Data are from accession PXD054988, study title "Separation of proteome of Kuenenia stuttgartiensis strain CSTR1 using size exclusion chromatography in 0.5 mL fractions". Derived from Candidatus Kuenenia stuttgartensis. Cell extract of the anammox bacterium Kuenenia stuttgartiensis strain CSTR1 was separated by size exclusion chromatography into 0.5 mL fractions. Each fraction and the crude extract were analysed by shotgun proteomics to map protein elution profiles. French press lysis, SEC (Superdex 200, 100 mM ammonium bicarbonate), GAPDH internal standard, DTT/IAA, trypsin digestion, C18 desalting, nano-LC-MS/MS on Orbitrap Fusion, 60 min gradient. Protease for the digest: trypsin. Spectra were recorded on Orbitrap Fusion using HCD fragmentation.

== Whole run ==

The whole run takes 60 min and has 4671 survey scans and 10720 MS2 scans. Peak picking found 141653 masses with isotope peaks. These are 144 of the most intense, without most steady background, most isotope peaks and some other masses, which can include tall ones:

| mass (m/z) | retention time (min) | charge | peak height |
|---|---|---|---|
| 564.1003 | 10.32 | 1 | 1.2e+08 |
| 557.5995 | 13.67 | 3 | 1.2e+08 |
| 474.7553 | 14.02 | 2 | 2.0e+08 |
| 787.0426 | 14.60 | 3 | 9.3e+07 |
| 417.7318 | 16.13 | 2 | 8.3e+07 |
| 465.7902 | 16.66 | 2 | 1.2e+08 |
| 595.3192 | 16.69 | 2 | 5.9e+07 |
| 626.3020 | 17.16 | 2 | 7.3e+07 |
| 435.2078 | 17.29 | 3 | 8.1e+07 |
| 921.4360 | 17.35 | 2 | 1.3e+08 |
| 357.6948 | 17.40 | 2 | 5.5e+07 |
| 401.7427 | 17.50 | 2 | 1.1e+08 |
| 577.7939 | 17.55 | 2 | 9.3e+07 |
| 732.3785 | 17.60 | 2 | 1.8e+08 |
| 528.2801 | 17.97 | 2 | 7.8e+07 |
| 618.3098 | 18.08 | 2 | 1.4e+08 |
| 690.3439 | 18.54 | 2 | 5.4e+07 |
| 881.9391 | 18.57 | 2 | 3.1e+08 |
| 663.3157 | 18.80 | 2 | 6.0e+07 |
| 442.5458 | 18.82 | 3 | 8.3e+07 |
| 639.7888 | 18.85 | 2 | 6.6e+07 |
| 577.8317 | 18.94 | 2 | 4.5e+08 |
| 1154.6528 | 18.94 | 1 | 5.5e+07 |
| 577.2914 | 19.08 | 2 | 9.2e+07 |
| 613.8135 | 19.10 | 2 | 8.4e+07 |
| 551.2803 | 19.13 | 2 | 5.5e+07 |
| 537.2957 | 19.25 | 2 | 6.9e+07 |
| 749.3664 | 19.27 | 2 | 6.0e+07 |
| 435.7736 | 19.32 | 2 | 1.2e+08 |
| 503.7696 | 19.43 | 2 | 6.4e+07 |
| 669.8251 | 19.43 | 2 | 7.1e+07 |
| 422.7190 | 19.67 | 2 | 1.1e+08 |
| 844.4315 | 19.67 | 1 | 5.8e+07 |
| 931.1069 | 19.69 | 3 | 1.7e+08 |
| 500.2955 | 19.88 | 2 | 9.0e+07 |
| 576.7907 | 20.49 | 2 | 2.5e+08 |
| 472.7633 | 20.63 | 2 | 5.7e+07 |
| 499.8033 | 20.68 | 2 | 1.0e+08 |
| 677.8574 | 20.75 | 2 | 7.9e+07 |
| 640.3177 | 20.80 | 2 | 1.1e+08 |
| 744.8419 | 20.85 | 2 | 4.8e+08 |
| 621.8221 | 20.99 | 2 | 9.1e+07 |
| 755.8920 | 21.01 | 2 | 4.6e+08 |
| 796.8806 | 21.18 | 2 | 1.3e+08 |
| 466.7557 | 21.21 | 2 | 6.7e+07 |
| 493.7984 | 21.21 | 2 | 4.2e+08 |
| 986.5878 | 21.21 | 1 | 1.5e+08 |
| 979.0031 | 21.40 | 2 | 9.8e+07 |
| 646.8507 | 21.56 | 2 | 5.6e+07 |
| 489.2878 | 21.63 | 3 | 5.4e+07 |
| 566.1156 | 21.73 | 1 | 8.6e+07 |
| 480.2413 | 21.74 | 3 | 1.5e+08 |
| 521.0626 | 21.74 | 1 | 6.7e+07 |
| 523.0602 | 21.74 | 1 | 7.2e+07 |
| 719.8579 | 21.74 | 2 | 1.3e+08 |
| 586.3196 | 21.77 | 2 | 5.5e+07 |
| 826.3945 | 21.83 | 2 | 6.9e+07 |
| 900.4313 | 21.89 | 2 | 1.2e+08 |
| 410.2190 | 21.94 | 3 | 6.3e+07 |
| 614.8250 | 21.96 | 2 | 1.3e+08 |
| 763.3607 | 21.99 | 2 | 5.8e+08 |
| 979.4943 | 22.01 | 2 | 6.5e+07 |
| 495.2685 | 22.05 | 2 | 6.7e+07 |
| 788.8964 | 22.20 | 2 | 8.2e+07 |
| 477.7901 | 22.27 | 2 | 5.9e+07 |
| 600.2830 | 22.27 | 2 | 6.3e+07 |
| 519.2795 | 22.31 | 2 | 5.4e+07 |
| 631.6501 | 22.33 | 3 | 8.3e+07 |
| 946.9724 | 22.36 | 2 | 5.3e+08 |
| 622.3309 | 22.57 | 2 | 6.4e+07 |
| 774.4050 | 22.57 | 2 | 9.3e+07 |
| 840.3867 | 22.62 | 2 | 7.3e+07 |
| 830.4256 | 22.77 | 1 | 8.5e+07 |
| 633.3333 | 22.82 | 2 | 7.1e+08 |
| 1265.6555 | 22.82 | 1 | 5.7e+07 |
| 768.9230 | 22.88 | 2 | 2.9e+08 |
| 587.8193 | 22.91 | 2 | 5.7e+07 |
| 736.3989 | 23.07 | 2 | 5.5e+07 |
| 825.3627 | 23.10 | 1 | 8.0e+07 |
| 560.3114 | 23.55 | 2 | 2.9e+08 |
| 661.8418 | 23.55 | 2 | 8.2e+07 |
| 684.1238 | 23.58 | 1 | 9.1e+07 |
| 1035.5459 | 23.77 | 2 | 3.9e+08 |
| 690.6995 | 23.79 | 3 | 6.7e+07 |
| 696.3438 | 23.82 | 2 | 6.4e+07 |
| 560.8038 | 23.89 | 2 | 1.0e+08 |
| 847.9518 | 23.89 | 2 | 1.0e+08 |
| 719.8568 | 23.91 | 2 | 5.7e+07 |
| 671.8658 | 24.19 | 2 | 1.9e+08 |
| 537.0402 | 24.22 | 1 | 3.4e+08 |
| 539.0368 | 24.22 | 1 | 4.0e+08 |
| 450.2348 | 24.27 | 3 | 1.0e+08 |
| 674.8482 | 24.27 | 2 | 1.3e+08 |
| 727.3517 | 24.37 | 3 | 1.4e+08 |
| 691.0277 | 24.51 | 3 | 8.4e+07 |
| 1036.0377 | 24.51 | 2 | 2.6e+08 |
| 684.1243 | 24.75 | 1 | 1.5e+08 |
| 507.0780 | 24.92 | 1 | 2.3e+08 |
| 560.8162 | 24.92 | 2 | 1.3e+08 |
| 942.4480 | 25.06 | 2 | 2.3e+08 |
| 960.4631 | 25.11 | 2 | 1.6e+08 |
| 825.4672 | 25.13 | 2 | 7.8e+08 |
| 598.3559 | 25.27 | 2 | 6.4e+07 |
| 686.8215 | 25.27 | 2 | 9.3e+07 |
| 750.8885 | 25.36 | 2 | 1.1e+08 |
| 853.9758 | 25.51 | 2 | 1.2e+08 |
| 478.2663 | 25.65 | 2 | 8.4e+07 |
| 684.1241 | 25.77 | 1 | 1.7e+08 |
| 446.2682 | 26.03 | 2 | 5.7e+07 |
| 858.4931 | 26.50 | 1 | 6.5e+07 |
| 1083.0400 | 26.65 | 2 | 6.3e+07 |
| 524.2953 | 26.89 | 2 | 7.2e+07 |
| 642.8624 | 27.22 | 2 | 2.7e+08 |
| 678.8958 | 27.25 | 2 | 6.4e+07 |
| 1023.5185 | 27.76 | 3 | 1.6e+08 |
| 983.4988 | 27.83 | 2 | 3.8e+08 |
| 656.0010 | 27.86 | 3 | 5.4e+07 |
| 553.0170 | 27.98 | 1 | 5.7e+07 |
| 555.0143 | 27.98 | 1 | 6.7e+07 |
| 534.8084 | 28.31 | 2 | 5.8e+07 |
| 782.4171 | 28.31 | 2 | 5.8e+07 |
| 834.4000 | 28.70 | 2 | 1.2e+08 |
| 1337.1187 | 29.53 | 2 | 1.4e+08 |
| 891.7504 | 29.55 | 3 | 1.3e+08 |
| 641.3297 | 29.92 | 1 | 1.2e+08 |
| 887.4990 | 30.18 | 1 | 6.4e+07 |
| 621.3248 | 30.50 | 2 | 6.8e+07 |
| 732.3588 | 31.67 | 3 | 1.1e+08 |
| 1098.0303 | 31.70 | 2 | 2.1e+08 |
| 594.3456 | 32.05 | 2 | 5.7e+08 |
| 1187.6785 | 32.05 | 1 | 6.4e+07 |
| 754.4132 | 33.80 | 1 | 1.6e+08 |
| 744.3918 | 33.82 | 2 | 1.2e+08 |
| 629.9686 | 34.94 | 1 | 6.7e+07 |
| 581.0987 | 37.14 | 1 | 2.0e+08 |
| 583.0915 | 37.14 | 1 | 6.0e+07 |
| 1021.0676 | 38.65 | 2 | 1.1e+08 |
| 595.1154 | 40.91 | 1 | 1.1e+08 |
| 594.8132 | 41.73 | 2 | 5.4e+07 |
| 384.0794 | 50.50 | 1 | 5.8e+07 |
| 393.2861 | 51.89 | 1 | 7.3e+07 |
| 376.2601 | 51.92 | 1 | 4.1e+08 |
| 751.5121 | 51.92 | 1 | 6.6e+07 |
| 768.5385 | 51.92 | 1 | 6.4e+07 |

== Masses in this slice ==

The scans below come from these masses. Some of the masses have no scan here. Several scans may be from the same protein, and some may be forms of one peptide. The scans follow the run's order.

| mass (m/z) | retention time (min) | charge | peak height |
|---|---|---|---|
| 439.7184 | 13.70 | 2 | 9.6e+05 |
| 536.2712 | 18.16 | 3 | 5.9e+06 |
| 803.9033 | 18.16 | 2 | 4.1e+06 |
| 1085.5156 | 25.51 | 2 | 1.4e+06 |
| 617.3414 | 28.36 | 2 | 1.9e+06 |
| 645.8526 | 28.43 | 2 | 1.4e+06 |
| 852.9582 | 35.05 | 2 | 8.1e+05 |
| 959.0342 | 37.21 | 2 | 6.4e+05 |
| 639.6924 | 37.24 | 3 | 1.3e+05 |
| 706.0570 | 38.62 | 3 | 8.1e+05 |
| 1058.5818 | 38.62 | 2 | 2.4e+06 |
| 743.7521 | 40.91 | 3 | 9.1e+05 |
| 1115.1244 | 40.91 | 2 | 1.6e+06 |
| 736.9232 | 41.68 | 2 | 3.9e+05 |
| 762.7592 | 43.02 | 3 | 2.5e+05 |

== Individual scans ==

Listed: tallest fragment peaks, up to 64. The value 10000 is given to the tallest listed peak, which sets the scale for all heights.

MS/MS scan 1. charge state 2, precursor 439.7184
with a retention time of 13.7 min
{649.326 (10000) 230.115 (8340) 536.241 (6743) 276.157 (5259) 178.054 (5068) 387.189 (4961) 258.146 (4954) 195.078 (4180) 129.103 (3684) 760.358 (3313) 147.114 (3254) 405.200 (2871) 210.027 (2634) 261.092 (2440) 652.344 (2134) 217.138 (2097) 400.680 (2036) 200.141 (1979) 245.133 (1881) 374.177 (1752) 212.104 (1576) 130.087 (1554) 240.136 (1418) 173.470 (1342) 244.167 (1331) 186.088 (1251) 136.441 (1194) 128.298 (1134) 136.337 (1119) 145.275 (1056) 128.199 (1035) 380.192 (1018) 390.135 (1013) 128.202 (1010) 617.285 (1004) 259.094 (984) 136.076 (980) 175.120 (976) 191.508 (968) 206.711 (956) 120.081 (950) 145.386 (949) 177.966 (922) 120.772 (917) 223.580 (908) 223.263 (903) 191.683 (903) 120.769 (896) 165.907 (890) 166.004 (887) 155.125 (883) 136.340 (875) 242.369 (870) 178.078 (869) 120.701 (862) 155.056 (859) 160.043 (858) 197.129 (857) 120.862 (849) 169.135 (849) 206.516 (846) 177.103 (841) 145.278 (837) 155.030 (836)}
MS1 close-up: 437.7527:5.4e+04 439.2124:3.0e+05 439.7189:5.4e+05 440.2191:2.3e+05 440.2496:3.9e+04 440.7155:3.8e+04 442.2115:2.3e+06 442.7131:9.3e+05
Interpreted peaks:
mz,ion
129.10,y1-H2O
130.09,y1-NH3
147.11,y1
212.10,b2-H2O
217.14,int. IM-CO
230.12,b2
245.13,int. IM
258.15,y2-H2O
259.09,int. EE
261.09,int. ME
276.16,y2
374.18,int. IME
380.19,y6-H2O 2+
387.19,y3-H2O
390.14,int. MEE
405.20,y3
536.24,y4
649.33,y5
760.36,y6-NH3
First choice: TQIMEEK
Confidence in the match: probable
Protein: Large ribosomal subunit protein bL12 (rplL, Q1Q129, Kuenenia stuttgartiensis)

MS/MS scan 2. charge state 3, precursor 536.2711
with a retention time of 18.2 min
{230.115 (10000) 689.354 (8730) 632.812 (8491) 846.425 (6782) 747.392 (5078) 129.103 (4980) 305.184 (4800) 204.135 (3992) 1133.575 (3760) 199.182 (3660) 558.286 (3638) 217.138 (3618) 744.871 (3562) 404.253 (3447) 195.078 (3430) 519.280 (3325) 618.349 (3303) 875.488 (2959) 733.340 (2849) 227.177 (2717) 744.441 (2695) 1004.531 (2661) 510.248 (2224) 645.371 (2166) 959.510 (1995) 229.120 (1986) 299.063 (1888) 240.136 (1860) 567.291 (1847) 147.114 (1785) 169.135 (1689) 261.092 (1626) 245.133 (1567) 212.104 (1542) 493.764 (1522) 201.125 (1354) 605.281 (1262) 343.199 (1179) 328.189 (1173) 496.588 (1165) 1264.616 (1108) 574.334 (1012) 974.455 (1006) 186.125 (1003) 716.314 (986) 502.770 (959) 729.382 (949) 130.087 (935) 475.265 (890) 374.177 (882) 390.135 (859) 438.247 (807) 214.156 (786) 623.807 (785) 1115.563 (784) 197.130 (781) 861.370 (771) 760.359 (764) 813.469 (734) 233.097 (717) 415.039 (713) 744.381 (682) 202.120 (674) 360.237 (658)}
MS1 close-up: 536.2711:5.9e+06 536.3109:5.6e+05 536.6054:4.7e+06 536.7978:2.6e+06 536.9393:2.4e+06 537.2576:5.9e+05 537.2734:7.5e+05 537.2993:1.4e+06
Compared with scan 1, this peptide measures about 728.37 Da heavier. Shared peaks include scan 1's b2 and y1. Shifted by that mass: that scan's y2 to 1004.53 (y9 here), y3 to 1133.58 (y10 here), y4 to 1264.62 (y11 here).
Interpreted peaks:
mz,ion
129.10,y1-H2O
130.09,y1-NH3
147.11,y1
186.13,y2-H2O
201.13,int. VT
202.12,a2
204.14,y2
212.10,b2-H2O
217.14,int. IM-CO
229.12,int. EV
230.12,b2
233.10,int. ME-CO
245.13,int. IM
261.09,int. ME
305.18,y3
343.20,b3
374.18,int. IME
390.14,int. MEE
404.25,y4
438.25,y8 2+
493.76,y9-H2O 2+
502.77,y9 2+
519.28,y5
558.29,y10-H2O 2+
567.29,y10 2+
618.35,y6
623.81,y11-H2O 2+
632.81,y11 2+
689.35,y12 2+
729.38,y7-H2O
744.38,y13-H2O 2+
744.87,y13-NH3 2+
747.39,y7
875.49,y8
1004.53,y9
1115.56,y10-H2O
1133.58,y10
1264.62,y11
First choice: TQIMEEKEVDVTGK
Confidence in the match: secure
Protein: Large ribosomal subunit protein bL12 (rplL, Q1Q129, Kuenenia stuttgartiensis)
Looks chimeric with: ILIQEEAEK [z=2] - b2 227.18, y5 605.28, y6 733.34, y7 846.43, y8 959.51

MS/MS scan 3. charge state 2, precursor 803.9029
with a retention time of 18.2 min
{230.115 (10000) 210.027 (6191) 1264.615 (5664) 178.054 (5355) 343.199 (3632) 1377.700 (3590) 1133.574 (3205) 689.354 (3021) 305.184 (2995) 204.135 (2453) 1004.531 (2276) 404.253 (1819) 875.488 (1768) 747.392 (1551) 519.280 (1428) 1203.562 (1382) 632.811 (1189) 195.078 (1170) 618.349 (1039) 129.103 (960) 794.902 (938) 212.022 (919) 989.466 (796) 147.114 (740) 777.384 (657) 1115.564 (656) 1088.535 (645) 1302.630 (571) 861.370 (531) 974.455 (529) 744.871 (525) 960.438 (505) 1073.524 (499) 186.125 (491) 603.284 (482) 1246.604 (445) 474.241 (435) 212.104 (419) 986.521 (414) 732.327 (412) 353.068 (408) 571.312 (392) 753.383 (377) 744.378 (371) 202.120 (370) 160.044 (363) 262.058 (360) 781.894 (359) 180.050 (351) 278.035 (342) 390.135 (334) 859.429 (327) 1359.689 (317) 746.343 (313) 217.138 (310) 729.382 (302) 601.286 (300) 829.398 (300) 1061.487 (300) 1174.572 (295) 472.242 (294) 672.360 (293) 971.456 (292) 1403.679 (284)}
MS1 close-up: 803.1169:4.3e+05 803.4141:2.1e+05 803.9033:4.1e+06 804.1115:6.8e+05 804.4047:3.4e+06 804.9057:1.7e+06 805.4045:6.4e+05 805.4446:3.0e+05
The same neutral mass as scan 2, in a different charge state and at about the same time. The peaks in common include scan 2's y6, y7, y8, y9, y10, y11, y11 2+ and y12 2+.
Interpreted peaks:
mz,ion
129.10,y1-H2O
147.11,y1
186.13,y2-H2O
202.12,a2
204.14,y2
212.10,b2-H2O
230.12,b2
305.18,y3
343.20,b3
390.14,int. MEE
404.25,y4
472.24,int. KEVD
474.24,b4
519.28,y5
603.28,b5
618.35,y6
632.81,y11 2+
689.35,y12 2+
729.38,y7-H2O
732.33,b6
744.38,y13-H2O 2+
744.87,y13-NH3 2+
747.39,y7
753.38,y13 2+
794.90,parent-H2O 2+
875.49,y8
971.46,b8-H2O
986.52,y9-H2O
989.47,b8
1004.53,y9
1088.54,b9
1115.56,y10-H2O
1133.57,y10
1203.56,b10
1246.60,y11-H2O
1264.62,y11
1302.63,b11
1359.69,y12-H2O
1377.70,y12
1403.68,b12
First choice: TQIMEEKEVDVTGK
Confidence in the match: secure
Protein: Large ribosomal subunit protein bL12 (rplL, Q1Q129, Kuenenia stuttgartiensis)

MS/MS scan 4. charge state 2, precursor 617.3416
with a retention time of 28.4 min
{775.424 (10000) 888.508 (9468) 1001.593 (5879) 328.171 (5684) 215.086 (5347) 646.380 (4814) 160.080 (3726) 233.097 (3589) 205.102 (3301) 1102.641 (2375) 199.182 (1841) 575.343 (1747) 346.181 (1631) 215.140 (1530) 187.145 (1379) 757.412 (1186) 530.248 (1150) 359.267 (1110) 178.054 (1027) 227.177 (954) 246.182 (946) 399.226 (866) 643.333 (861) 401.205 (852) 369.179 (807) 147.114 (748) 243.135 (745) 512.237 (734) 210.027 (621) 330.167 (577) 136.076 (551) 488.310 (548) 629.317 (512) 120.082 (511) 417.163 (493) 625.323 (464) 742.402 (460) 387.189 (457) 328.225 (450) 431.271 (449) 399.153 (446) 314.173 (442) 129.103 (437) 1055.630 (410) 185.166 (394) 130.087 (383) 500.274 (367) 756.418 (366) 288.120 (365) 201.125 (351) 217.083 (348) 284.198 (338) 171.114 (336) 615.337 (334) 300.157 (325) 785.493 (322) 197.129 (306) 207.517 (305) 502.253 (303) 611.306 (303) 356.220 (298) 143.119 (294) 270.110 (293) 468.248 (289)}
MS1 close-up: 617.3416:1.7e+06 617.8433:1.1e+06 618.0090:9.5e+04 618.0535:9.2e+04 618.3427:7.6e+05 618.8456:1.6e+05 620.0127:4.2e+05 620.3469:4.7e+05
Interpreted peaks:
mz,ion
129.10,y1-H2O
130.09,y1-NH3
147.11,y1
187.15,int. TL-CO
197.13,int. TL-H2O
199.18,int. LL-CO
205.10,a2
215.09,b2-H2O
215.14,int. TL
217.08,int. SE
227.18,int. LL
233.10,b2
243.14,int. LE
246.18,y2
270.11,int. EAS-H2O
288.12,int. EAS
314.17,int. LEA
328.17,b3-H2O
328.23,int. TLL
330.17,int. SEL
346.18,b3
356.22,int. LLE
359.27,y3
401.21,int. LEAS
417.16,int. EASE
488.31,y4
575.34,y5
646.38,y6
757.41,y7-H2O
775.42,y7
888.51,y8
1001.59,y9
1102.64,y10
First choice: MTLLEASELVK
Confidence in the match: secure
Protein: Large ribosomal subunit protein bL12 (rplL, Q1Q129, Kuenenia stuttgartiensis)

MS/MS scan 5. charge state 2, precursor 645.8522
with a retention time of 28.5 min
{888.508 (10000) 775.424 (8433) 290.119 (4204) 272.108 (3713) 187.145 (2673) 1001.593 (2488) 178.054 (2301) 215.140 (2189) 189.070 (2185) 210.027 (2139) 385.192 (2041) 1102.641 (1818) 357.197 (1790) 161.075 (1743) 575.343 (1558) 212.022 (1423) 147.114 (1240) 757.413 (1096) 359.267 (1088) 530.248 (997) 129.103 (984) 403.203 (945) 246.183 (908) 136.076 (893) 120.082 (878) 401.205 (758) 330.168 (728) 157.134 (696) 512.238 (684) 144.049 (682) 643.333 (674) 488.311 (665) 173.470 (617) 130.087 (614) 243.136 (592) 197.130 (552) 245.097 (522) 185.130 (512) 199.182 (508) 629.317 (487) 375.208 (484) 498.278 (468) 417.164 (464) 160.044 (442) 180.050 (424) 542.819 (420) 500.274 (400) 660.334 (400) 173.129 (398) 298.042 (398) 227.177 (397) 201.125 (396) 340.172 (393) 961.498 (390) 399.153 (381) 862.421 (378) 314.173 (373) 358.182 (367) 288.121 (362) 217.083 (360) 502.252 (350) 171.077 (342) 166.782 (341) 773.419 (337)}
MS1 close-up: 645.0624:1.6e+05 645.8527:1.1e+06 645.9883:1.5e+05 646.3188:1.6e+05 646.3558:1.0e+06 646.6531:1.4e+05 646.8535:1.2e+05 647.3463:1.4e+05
Against scan 4, this peptide measures about 57.02 Da heavier. Recurring here: scan 4's y2, y3, y4, y5, y7, y8, y9 and y10. Shifted by that mass: scan 4's b2 to 290.12 (b3 here), b3 to 403.20 (b4 here).
Interpreted peaks:
mz,ion
129.10,y1-H2O
130.09,y1-NH3
147.11,y1
161.08,a2
187.15,int. TL-CO
189.07,b2
197.13,int. TL-H2O
199.18,int. LL-CO
215.14,int. TL
217.08,int. SE
227.18,int. LL
243.14,int. LE
246.18,y2
272.11,b3-H2O
288.12,int. EAS
290.12,b3
314.17,int. LEA
330.17,int. SEL
359.27,y3
375.21,a4
385.19,b4-H2O
401.21,int. LEAS
403.20,b4
417.16,int. EASE
488.31,y4
498.28,b5-H2O
542.82,y10-H2O 2+
575.34,y5
757.41,y7-H2O
775.42,y7
888.51,y8
1001.59,y9
1102.64,y10
First choice: GMTLLEASELVK
Confidence in the match: secure
Protein: Large ribosomal subunit protein bL12 (rplL, Q1Q129, Kuenenia stuttgartiensis)

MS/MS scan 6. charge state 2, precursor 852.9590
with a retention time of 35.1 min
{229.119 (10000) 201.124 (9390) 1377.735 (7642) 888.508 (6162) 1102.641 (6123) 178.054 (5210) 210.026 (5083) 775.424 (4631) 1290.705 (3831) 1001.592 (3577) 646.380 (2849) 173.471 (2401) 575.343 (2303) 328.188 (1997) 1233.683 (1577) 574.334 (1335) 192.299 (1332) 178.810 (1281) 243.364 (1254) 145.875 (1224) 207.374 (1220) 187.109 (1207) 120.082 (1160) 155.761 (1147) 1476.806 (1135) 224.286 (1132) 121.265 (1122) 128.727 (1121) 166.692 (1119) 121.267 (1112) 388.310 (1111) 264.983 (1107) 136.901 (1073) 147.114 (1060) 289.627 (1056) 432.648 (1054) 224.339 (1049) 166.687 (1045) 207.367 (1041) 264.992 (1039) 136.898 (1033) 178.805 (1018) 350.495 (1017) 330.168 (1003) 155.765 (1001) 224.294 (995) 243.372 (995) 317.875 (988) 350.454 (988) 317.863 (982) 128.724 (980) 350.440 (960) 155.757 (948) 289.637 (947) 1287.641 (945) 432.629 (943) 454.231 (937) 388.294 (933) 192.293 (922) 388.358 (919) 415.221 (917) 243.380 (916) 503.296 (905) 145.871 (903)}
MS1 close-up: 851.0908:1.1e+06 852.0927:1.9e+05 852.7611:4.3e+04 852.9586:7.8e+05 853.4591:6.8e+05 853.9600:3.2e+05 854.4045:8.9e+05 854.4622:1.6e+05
Compared with scan 5, the neutral mass is about 414.21 Da heavier. The peaks in common include scan 5's y1, y5, y7, y8, y9 and y10.
Interpreted peaks:
mz,ion
147.11,y1
187.11,int. VS
201.12,a2
229.12,b2
328.19,b3
330.17,int. SEL
415.22,b4
454.23,b5-H2O
575.34,y5
646.38,y6
775.42,y7
888.51,y8
1001.59,y9
1102.64,y10
1233.68,y11
1290.71,y12
1377.74,y13
1476.81,y14
First choice: DIVSGMTLLEASELVK
Confidence in the match: secure
Protein: Large ribosomal subunit protein bL12 (rplL, Q1Q129, Kuenenia stuttgartiensis)

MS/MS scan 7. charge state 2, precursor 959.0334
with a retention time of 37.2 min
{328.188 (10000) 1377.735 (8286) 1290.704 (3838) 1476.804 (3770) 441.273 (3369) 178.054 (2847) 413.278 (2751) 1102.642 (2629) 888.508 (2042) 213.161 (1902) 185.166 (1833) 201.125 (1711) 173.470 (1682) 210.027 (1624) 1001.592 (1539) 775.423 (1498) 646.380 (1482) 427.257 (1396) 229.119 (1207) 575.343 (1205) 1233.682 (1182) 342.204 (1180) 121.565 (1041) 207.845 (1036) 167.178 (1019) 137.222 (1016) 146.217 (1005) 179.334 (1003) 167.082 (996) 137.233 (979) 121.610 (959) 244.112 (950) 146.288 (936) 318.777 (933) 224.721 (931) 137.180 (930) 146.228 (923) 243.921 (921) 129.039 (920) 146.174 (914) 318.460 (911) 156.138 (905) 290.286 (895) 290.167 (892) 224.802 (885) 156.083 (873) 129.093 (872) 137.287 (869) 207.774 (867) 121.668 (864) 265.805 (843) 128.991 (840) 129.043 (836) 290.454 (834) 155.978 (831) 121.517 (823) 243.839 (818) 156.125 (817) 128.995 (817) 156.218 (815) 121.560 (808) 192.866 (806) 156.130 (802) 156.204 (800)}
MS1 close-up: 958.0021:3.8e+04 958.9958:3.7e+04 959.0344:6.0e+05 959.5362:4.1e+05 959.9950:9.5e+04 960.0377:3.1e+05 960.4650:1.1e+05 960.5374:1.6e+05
Compared with scan 6, this peptide measures about 212.15 Da heavier. Shared peaks include that scan's y7, y8, y9, y10, y11, y12, y13 and y14. Moved by the same mass: scan 6's b2 to 441.27 (b4 here).
Interpreted peaks:
mz,ion
185.17,a2
201.13,int. LD-CO
213.16,b2
229.12,int. LD
328.19,b3
342.20,int. LDI
413.28,a4
427.26,int. LLEA
441.27,b4
575.34,y5
646.38,y6
775.42,y7
888.51,y8
1001.59,y9
1102.64,y10
1233.68,y11
1290.70,y12
1377.74,y13
1476.80,y14
First choice: VLDIVSGMTLLEASELVK
Confidence in the match: secure
Protein: Large ribosomal subunit protein bL12 (rplL, Q1Q129, Kuenenia stuttgartiensis)

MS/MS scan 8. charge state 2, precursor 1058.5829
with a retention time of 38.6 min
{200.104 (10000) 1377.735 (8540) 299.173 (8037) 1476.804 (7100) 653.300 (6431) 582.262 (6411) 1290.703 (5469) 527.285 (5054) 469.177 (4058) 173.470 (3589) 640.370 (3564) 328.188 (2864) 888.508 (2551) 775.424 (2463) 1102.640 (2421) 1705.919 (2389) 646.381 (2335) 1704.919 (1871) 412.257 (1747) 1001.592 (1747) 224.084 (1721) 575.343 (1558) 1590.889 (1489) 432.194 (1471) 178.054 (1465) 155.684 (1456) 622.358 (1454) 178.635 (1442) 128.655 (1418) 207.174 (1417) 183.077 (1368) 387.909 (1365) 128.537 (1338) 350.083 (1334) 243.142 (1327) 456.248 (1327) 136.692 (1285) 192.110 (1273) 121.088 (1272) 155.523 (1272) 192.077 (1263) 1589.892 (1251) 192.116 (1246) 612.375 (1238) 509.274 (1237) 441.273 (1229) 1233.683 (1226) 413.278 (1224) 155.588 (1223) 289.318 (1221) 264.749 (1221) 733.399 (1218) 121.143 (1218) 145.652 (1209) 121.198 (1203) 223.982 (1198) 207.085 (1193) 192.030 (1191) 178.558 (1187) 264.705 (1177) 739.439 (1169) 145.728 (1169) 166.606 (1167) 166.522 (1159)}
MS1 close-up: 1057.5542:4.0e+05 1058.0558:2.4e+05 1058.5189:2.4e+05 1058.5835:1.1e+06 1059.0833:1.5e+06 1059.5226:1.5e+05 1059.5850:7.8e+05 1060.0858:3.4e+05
Relative to scan 7, this peptide measures about 199.10 Da heavier. Recurring here: that scan's y7, y8, y9, y10, y11, y12, y13 and y14. Moved by the same mass: that scan's b2 to 412.26 (b4 here), b3 to 527.29 (b5 here), b4 to 640.37 (b6 here).
Interpreted peaks:
mz,ion
183.08,b2-NH3
200.10,b2
299.17,b3
328.19,int. VLD
412.26,b4
441.27,int. VLDI
456.25,int. QVLD
509.27,b5-H2O
527.29,b5
575.34,y5
612.38,a6
622.36,b6-H2O
640.37,b6
646.38,y6
739.44,b7
775.42,y7
888.51,y8
1001.59,y9
1102.64,y10
1233.68,y11
1290.70,y12
1377.74,y13
1476.80,y14
1589.89,y15
1590.89,y15 M+1
1704.92,y16
1705.92,y16 M+1
First choice: AQVLDIVSGMTLLEASELVK
Confidence in the match: secure
Protein: Large ribosomal subunit protein bL12 (rplL, Q1Q129, Kuenenia stuttgartiensis)

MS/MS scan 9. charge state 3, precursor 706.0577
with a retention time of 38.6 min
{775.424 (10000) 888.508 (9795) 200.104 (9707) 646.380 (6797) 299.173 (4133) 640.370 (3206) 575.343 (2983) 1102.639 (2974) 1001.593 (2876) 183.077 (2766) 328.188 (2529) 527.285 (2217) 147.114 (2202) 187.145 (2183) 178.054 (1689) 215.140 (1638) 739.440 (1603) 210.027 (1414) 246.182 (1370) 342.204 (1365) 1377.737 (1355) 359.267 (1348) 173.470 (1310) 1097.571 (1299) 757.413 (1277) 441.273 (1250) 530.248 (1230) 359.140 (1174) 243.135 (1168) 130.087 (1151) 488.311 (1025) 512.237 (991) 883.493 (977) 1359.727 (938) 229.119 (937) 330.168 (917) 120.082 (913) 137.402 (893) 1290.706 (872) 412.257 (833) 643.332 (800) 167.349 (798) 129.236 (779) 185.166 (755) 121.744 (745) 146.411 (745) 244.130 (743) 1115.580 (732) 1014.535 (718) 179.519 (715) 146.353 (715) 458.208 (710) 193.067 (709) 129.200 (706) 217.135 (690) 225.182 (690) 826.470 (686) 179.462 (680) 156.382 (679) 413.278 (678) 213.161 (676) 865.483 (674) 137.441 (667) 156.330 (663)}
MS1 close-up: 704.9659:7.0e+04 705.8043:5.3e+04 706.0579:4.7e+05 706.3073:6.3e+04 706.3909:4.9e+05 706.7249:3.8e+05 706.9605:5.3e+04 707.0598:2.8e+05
The same neutral mass as scan 8, at another charge and at about the same time. Shared peaks include scan 8's y5, y6, y7, y8, y9, y10, y12 and y13.
Interpreted peaks:
mz,ion
130.09,y1-NH3
147.11,y1
183.08,b2-NH3
185.17,int. VL-CO
187.15,int. TL-CO
200.10,b2
213.16,int. VL
215.14,int. TL
229.12,int. LD
243.14,int. LE
244.13,int. VSG
246.18,y2
299.17,b3
328.19,int. VLD
330.17,int. SEL
342.20,int. LDI
359.27,y3
412.26,b4
441.27,int. VLDI
488.31,y4
527.29,b5
575.34,y5
640.37,b6
646.38,y6
739.44,b7
757.41,y7-H2O
775.42,y7
826.47,b8
865.48,b9-H2O
883.49,b9
888.51,y8
1001.59,y9
1014.54,b10
1097.57,b11-H2O
1102.64,y10
1115.58,b11
1290.71,y12
1359.73,y13-H2O
1377.74,y13
First choice: AQVLDIVSGMTLLEASELVK
Confidence in the match: secure
Protein: Large ribosomal subunit protein bL12 (rplL, Q1Q129, Kuenenia stuttgartiensis)

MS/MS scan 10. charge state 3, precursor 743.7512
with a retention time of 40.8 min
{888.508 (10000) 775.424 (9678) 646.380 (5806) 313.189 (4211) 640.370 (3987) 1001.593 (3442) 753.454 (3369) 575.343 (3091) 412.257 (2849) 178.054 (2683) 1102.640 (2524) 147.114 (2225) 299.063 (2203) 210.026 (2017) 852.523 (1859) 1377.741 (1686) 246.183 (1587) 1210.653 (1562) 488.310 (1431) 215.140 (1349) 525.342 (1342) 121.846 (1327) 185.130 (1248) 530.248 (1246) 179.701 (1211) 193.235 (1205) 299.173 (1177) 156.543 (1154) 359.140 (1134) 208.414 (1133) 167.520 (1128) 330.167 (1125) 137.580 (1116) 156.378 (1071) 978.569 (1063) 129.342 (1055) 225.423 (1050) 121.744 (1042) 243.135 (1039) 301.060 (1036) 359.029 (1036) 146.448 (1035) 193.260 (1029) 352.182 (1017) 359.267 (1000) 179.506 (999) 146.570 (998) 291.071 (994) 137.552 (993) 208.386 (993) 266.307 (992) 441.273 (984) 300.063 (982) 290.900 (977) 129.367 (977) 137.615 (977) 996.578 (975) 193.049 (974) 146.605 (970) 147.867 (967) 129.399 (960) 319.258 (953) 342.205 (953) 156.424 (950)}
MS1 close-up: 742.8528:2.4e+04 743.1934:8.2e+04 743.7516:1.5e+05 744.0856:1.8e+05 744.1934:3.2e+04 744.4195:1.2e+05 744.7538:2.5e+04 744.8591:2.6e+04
Relative to scan 9, the neutral mass is about 113.08 Da heavier. Shared peaks include scan 9's y4, y5, y6, y7, y8, y9, y10 and y13. Shifted by that mass: that scan's b2 to 313.19 (b3 here), b3 to 412.26 (b4 here), b4 to 525.34 (b5 here), b5 to 640.37 (b6 here), b6 to 753.45 (b7 here).
Interpreted peaks:
mz,ion
147.11,y1
185.13,b2
215.14,int. TL
243.14,int. LE
246.18,y2
299.17,int. AQV
313.19,b3
330.17,int. SEL
342.21,int. LDI
359.27,y3
412.26,b4
441.27,int. VLDI
488.31,y4
525.34,b5
575.34,y5
640.37,b6
646.38,y6
753.45,b7
775.42,y7
852.52,b8
888.51,y8
978.57,b10-H2O
996.58,b10
1001.59,y9
1102.64,y10
1210.65,b12-H2O
1377.74,y13
First choice: IAQVLDIVSGMTLLEASELVK
Confidence in the match: secure
Protein: Large ribosomal subunit protein bL12 (rplL, Q1Q129, Kuenenia stuttgartiensis)

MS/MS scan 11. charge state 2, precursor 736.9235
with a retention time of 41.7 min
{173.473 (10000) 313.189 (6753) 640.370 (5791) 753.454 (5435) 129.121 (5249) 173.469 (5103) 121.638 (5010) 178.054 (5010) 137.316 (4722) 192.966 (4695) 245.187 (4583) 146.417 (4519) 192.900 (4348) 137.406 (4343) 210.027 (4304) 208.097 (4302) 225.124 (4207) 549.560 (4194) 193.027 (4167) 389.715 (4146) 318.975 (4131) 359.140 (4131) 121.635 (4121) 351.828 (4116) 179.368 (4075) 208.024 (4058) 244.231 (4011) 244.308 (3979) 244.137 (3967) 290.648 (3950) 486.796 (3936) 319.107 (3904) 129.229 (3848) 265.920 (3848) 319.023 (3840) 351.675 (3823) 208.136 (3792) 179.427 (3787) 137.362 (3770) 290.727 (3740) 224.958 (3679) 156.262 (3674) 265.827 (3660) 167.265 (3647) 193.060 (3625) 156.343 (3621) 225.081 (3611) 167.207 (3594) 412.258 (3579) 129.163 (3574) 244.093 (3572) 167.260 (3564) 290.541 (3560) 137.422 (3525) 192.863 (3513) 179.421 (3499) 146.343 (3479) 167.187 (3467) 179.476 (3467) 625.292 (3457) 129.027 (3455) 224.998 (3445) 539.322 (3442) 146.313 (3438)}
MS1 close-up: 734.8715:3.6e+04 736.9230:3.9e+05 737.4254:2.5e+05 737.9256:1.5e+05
Relative to scan 10, this peptide measures about 756.40 Da lighter. Recurring here: that scan's b3, b4, b6 and b7. Moved by the same mass: scan 10's y9 to 245.19 (y2 here).
Interpreted peaks:
mz,ion
245.19,y2
313.19,b3
412.26,b4
640.37,b6
753.45,b7
First choice: IAQVLDIVSGMTLL
Confidence in the match: favoured
Protein: Large ribosomal subunit protein bL12 (rplL, Q1Q129, Kuenenia stuttgartiensis), if the peptide is right

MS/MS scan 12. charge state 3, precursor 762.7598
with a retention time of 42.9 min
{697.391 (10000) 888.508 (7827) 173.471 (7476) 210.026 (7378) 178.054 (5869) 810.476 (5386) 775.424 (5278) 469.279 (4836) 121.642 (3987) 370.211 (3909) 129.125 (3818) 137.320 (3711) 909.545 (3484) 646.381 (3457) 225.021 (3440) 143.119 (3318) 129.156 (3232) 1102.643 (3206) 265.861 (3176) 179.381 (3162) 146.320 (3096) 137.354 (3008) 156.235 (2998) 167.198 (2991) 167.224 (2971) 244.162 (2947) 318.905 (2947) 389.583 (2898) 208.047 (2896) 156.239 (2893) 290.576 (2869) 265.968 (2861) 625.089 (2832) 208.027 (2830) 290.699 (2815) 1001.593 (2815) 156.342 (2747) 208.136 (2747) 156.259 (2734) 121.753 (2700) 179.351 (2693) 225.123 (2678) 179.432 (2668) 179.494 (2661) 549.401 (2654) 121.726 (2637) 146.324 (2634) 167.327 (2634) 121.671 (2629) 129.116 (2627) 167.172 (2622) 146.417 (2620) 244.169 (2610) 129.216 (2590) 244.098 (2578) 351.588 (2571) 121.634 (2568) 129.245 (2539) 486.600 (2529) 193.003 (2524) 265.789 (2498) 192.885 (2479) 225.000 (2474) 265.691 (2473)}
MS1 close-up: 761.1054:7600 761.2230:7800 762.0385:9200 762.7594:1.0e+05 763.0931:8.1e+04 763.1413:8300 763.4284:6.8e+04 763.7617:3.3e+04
Relative to scan 10, this peptide measures about 57.03 Da heavier. Shared peaks include scan 10's y6, y7, y8, y9 and y10. Moved by the same mass: that scan's b3 to 370.21, b4 to 469.28, b6 to 697.39, b7 to 810.48, b8 to 909.55.
Interpreted peaks:
mz,ion
143.12,a1
370.21,b3
469.28,b4
646.38,y6
697.39,b6
775.42,y7
810.48,b7
888.51,y8
909.55,b8
1001.59,y9
1102.64,y10
First choice: [+57.0215]-IAQVLDIVSGMTLLEASELVK
Confidence in the match: favoured
Protein: Large ribosomal subunit protein bL12 (rplL, Q1Q129, Kuenenia stuttgartiensis), if the peptide is right

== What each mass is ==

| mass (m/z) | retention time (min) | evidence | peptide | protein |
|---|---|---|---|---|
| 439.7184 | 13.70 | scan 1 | TQIMEEK | rplL |
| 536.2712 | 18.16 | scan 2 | TQIMEEKEVDVTGK | rplL |
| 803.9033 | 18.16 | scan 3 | TQIMEEKEVDVTGK | rplL |
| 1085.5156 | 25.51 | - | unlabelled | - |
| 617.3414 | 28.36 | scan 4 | MTLLEASELVK | rplL |
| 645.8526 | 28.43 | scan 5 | GMTLLEASELVK | rplL |
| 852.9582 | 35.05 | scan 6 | DIVSGMTLLEASELVK | rplL |
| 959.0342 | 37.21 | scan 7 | VLDIVSGMTLLEASELVK | rplL |
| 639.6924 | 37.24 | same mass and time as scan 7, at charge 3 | VLDIVSGMTLLEASELVK | rplL |
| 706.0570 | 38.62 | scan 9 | AQVLDIVSGMTLLEASELVK | rplL |
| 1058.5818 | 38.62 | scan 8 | AQVLDIVSGMTLLEASELVK | rplL |
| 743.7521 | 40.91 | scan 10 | IAQVLDIVSGMTLLEASELVK | rplL |
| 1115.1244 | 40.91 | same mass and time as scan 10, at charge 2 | IAQVLDIVSGMTLLEASELVK | rplL |
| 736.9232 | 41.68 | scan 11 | IAQVLDIVSGMTLL (uncertain) | rplL, if the peptide is right |
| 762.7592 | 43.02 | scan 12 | [+57.0215]-IAQVLDIVSGMTLLEASELVK (uncertain) | rplL, if the peptide is right |

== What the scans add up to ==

- Scans 1, 2, 3, 4, 5, 6, 7, 8, 9 and 10: 8 peptides of Large ribosomal subunit protein bL12 (rplL, Q1Q129, Kuenenia stuttgartiensis). These scans cover residues 2-36 of its 138 residues. Scans 11 and 12 may belong here too.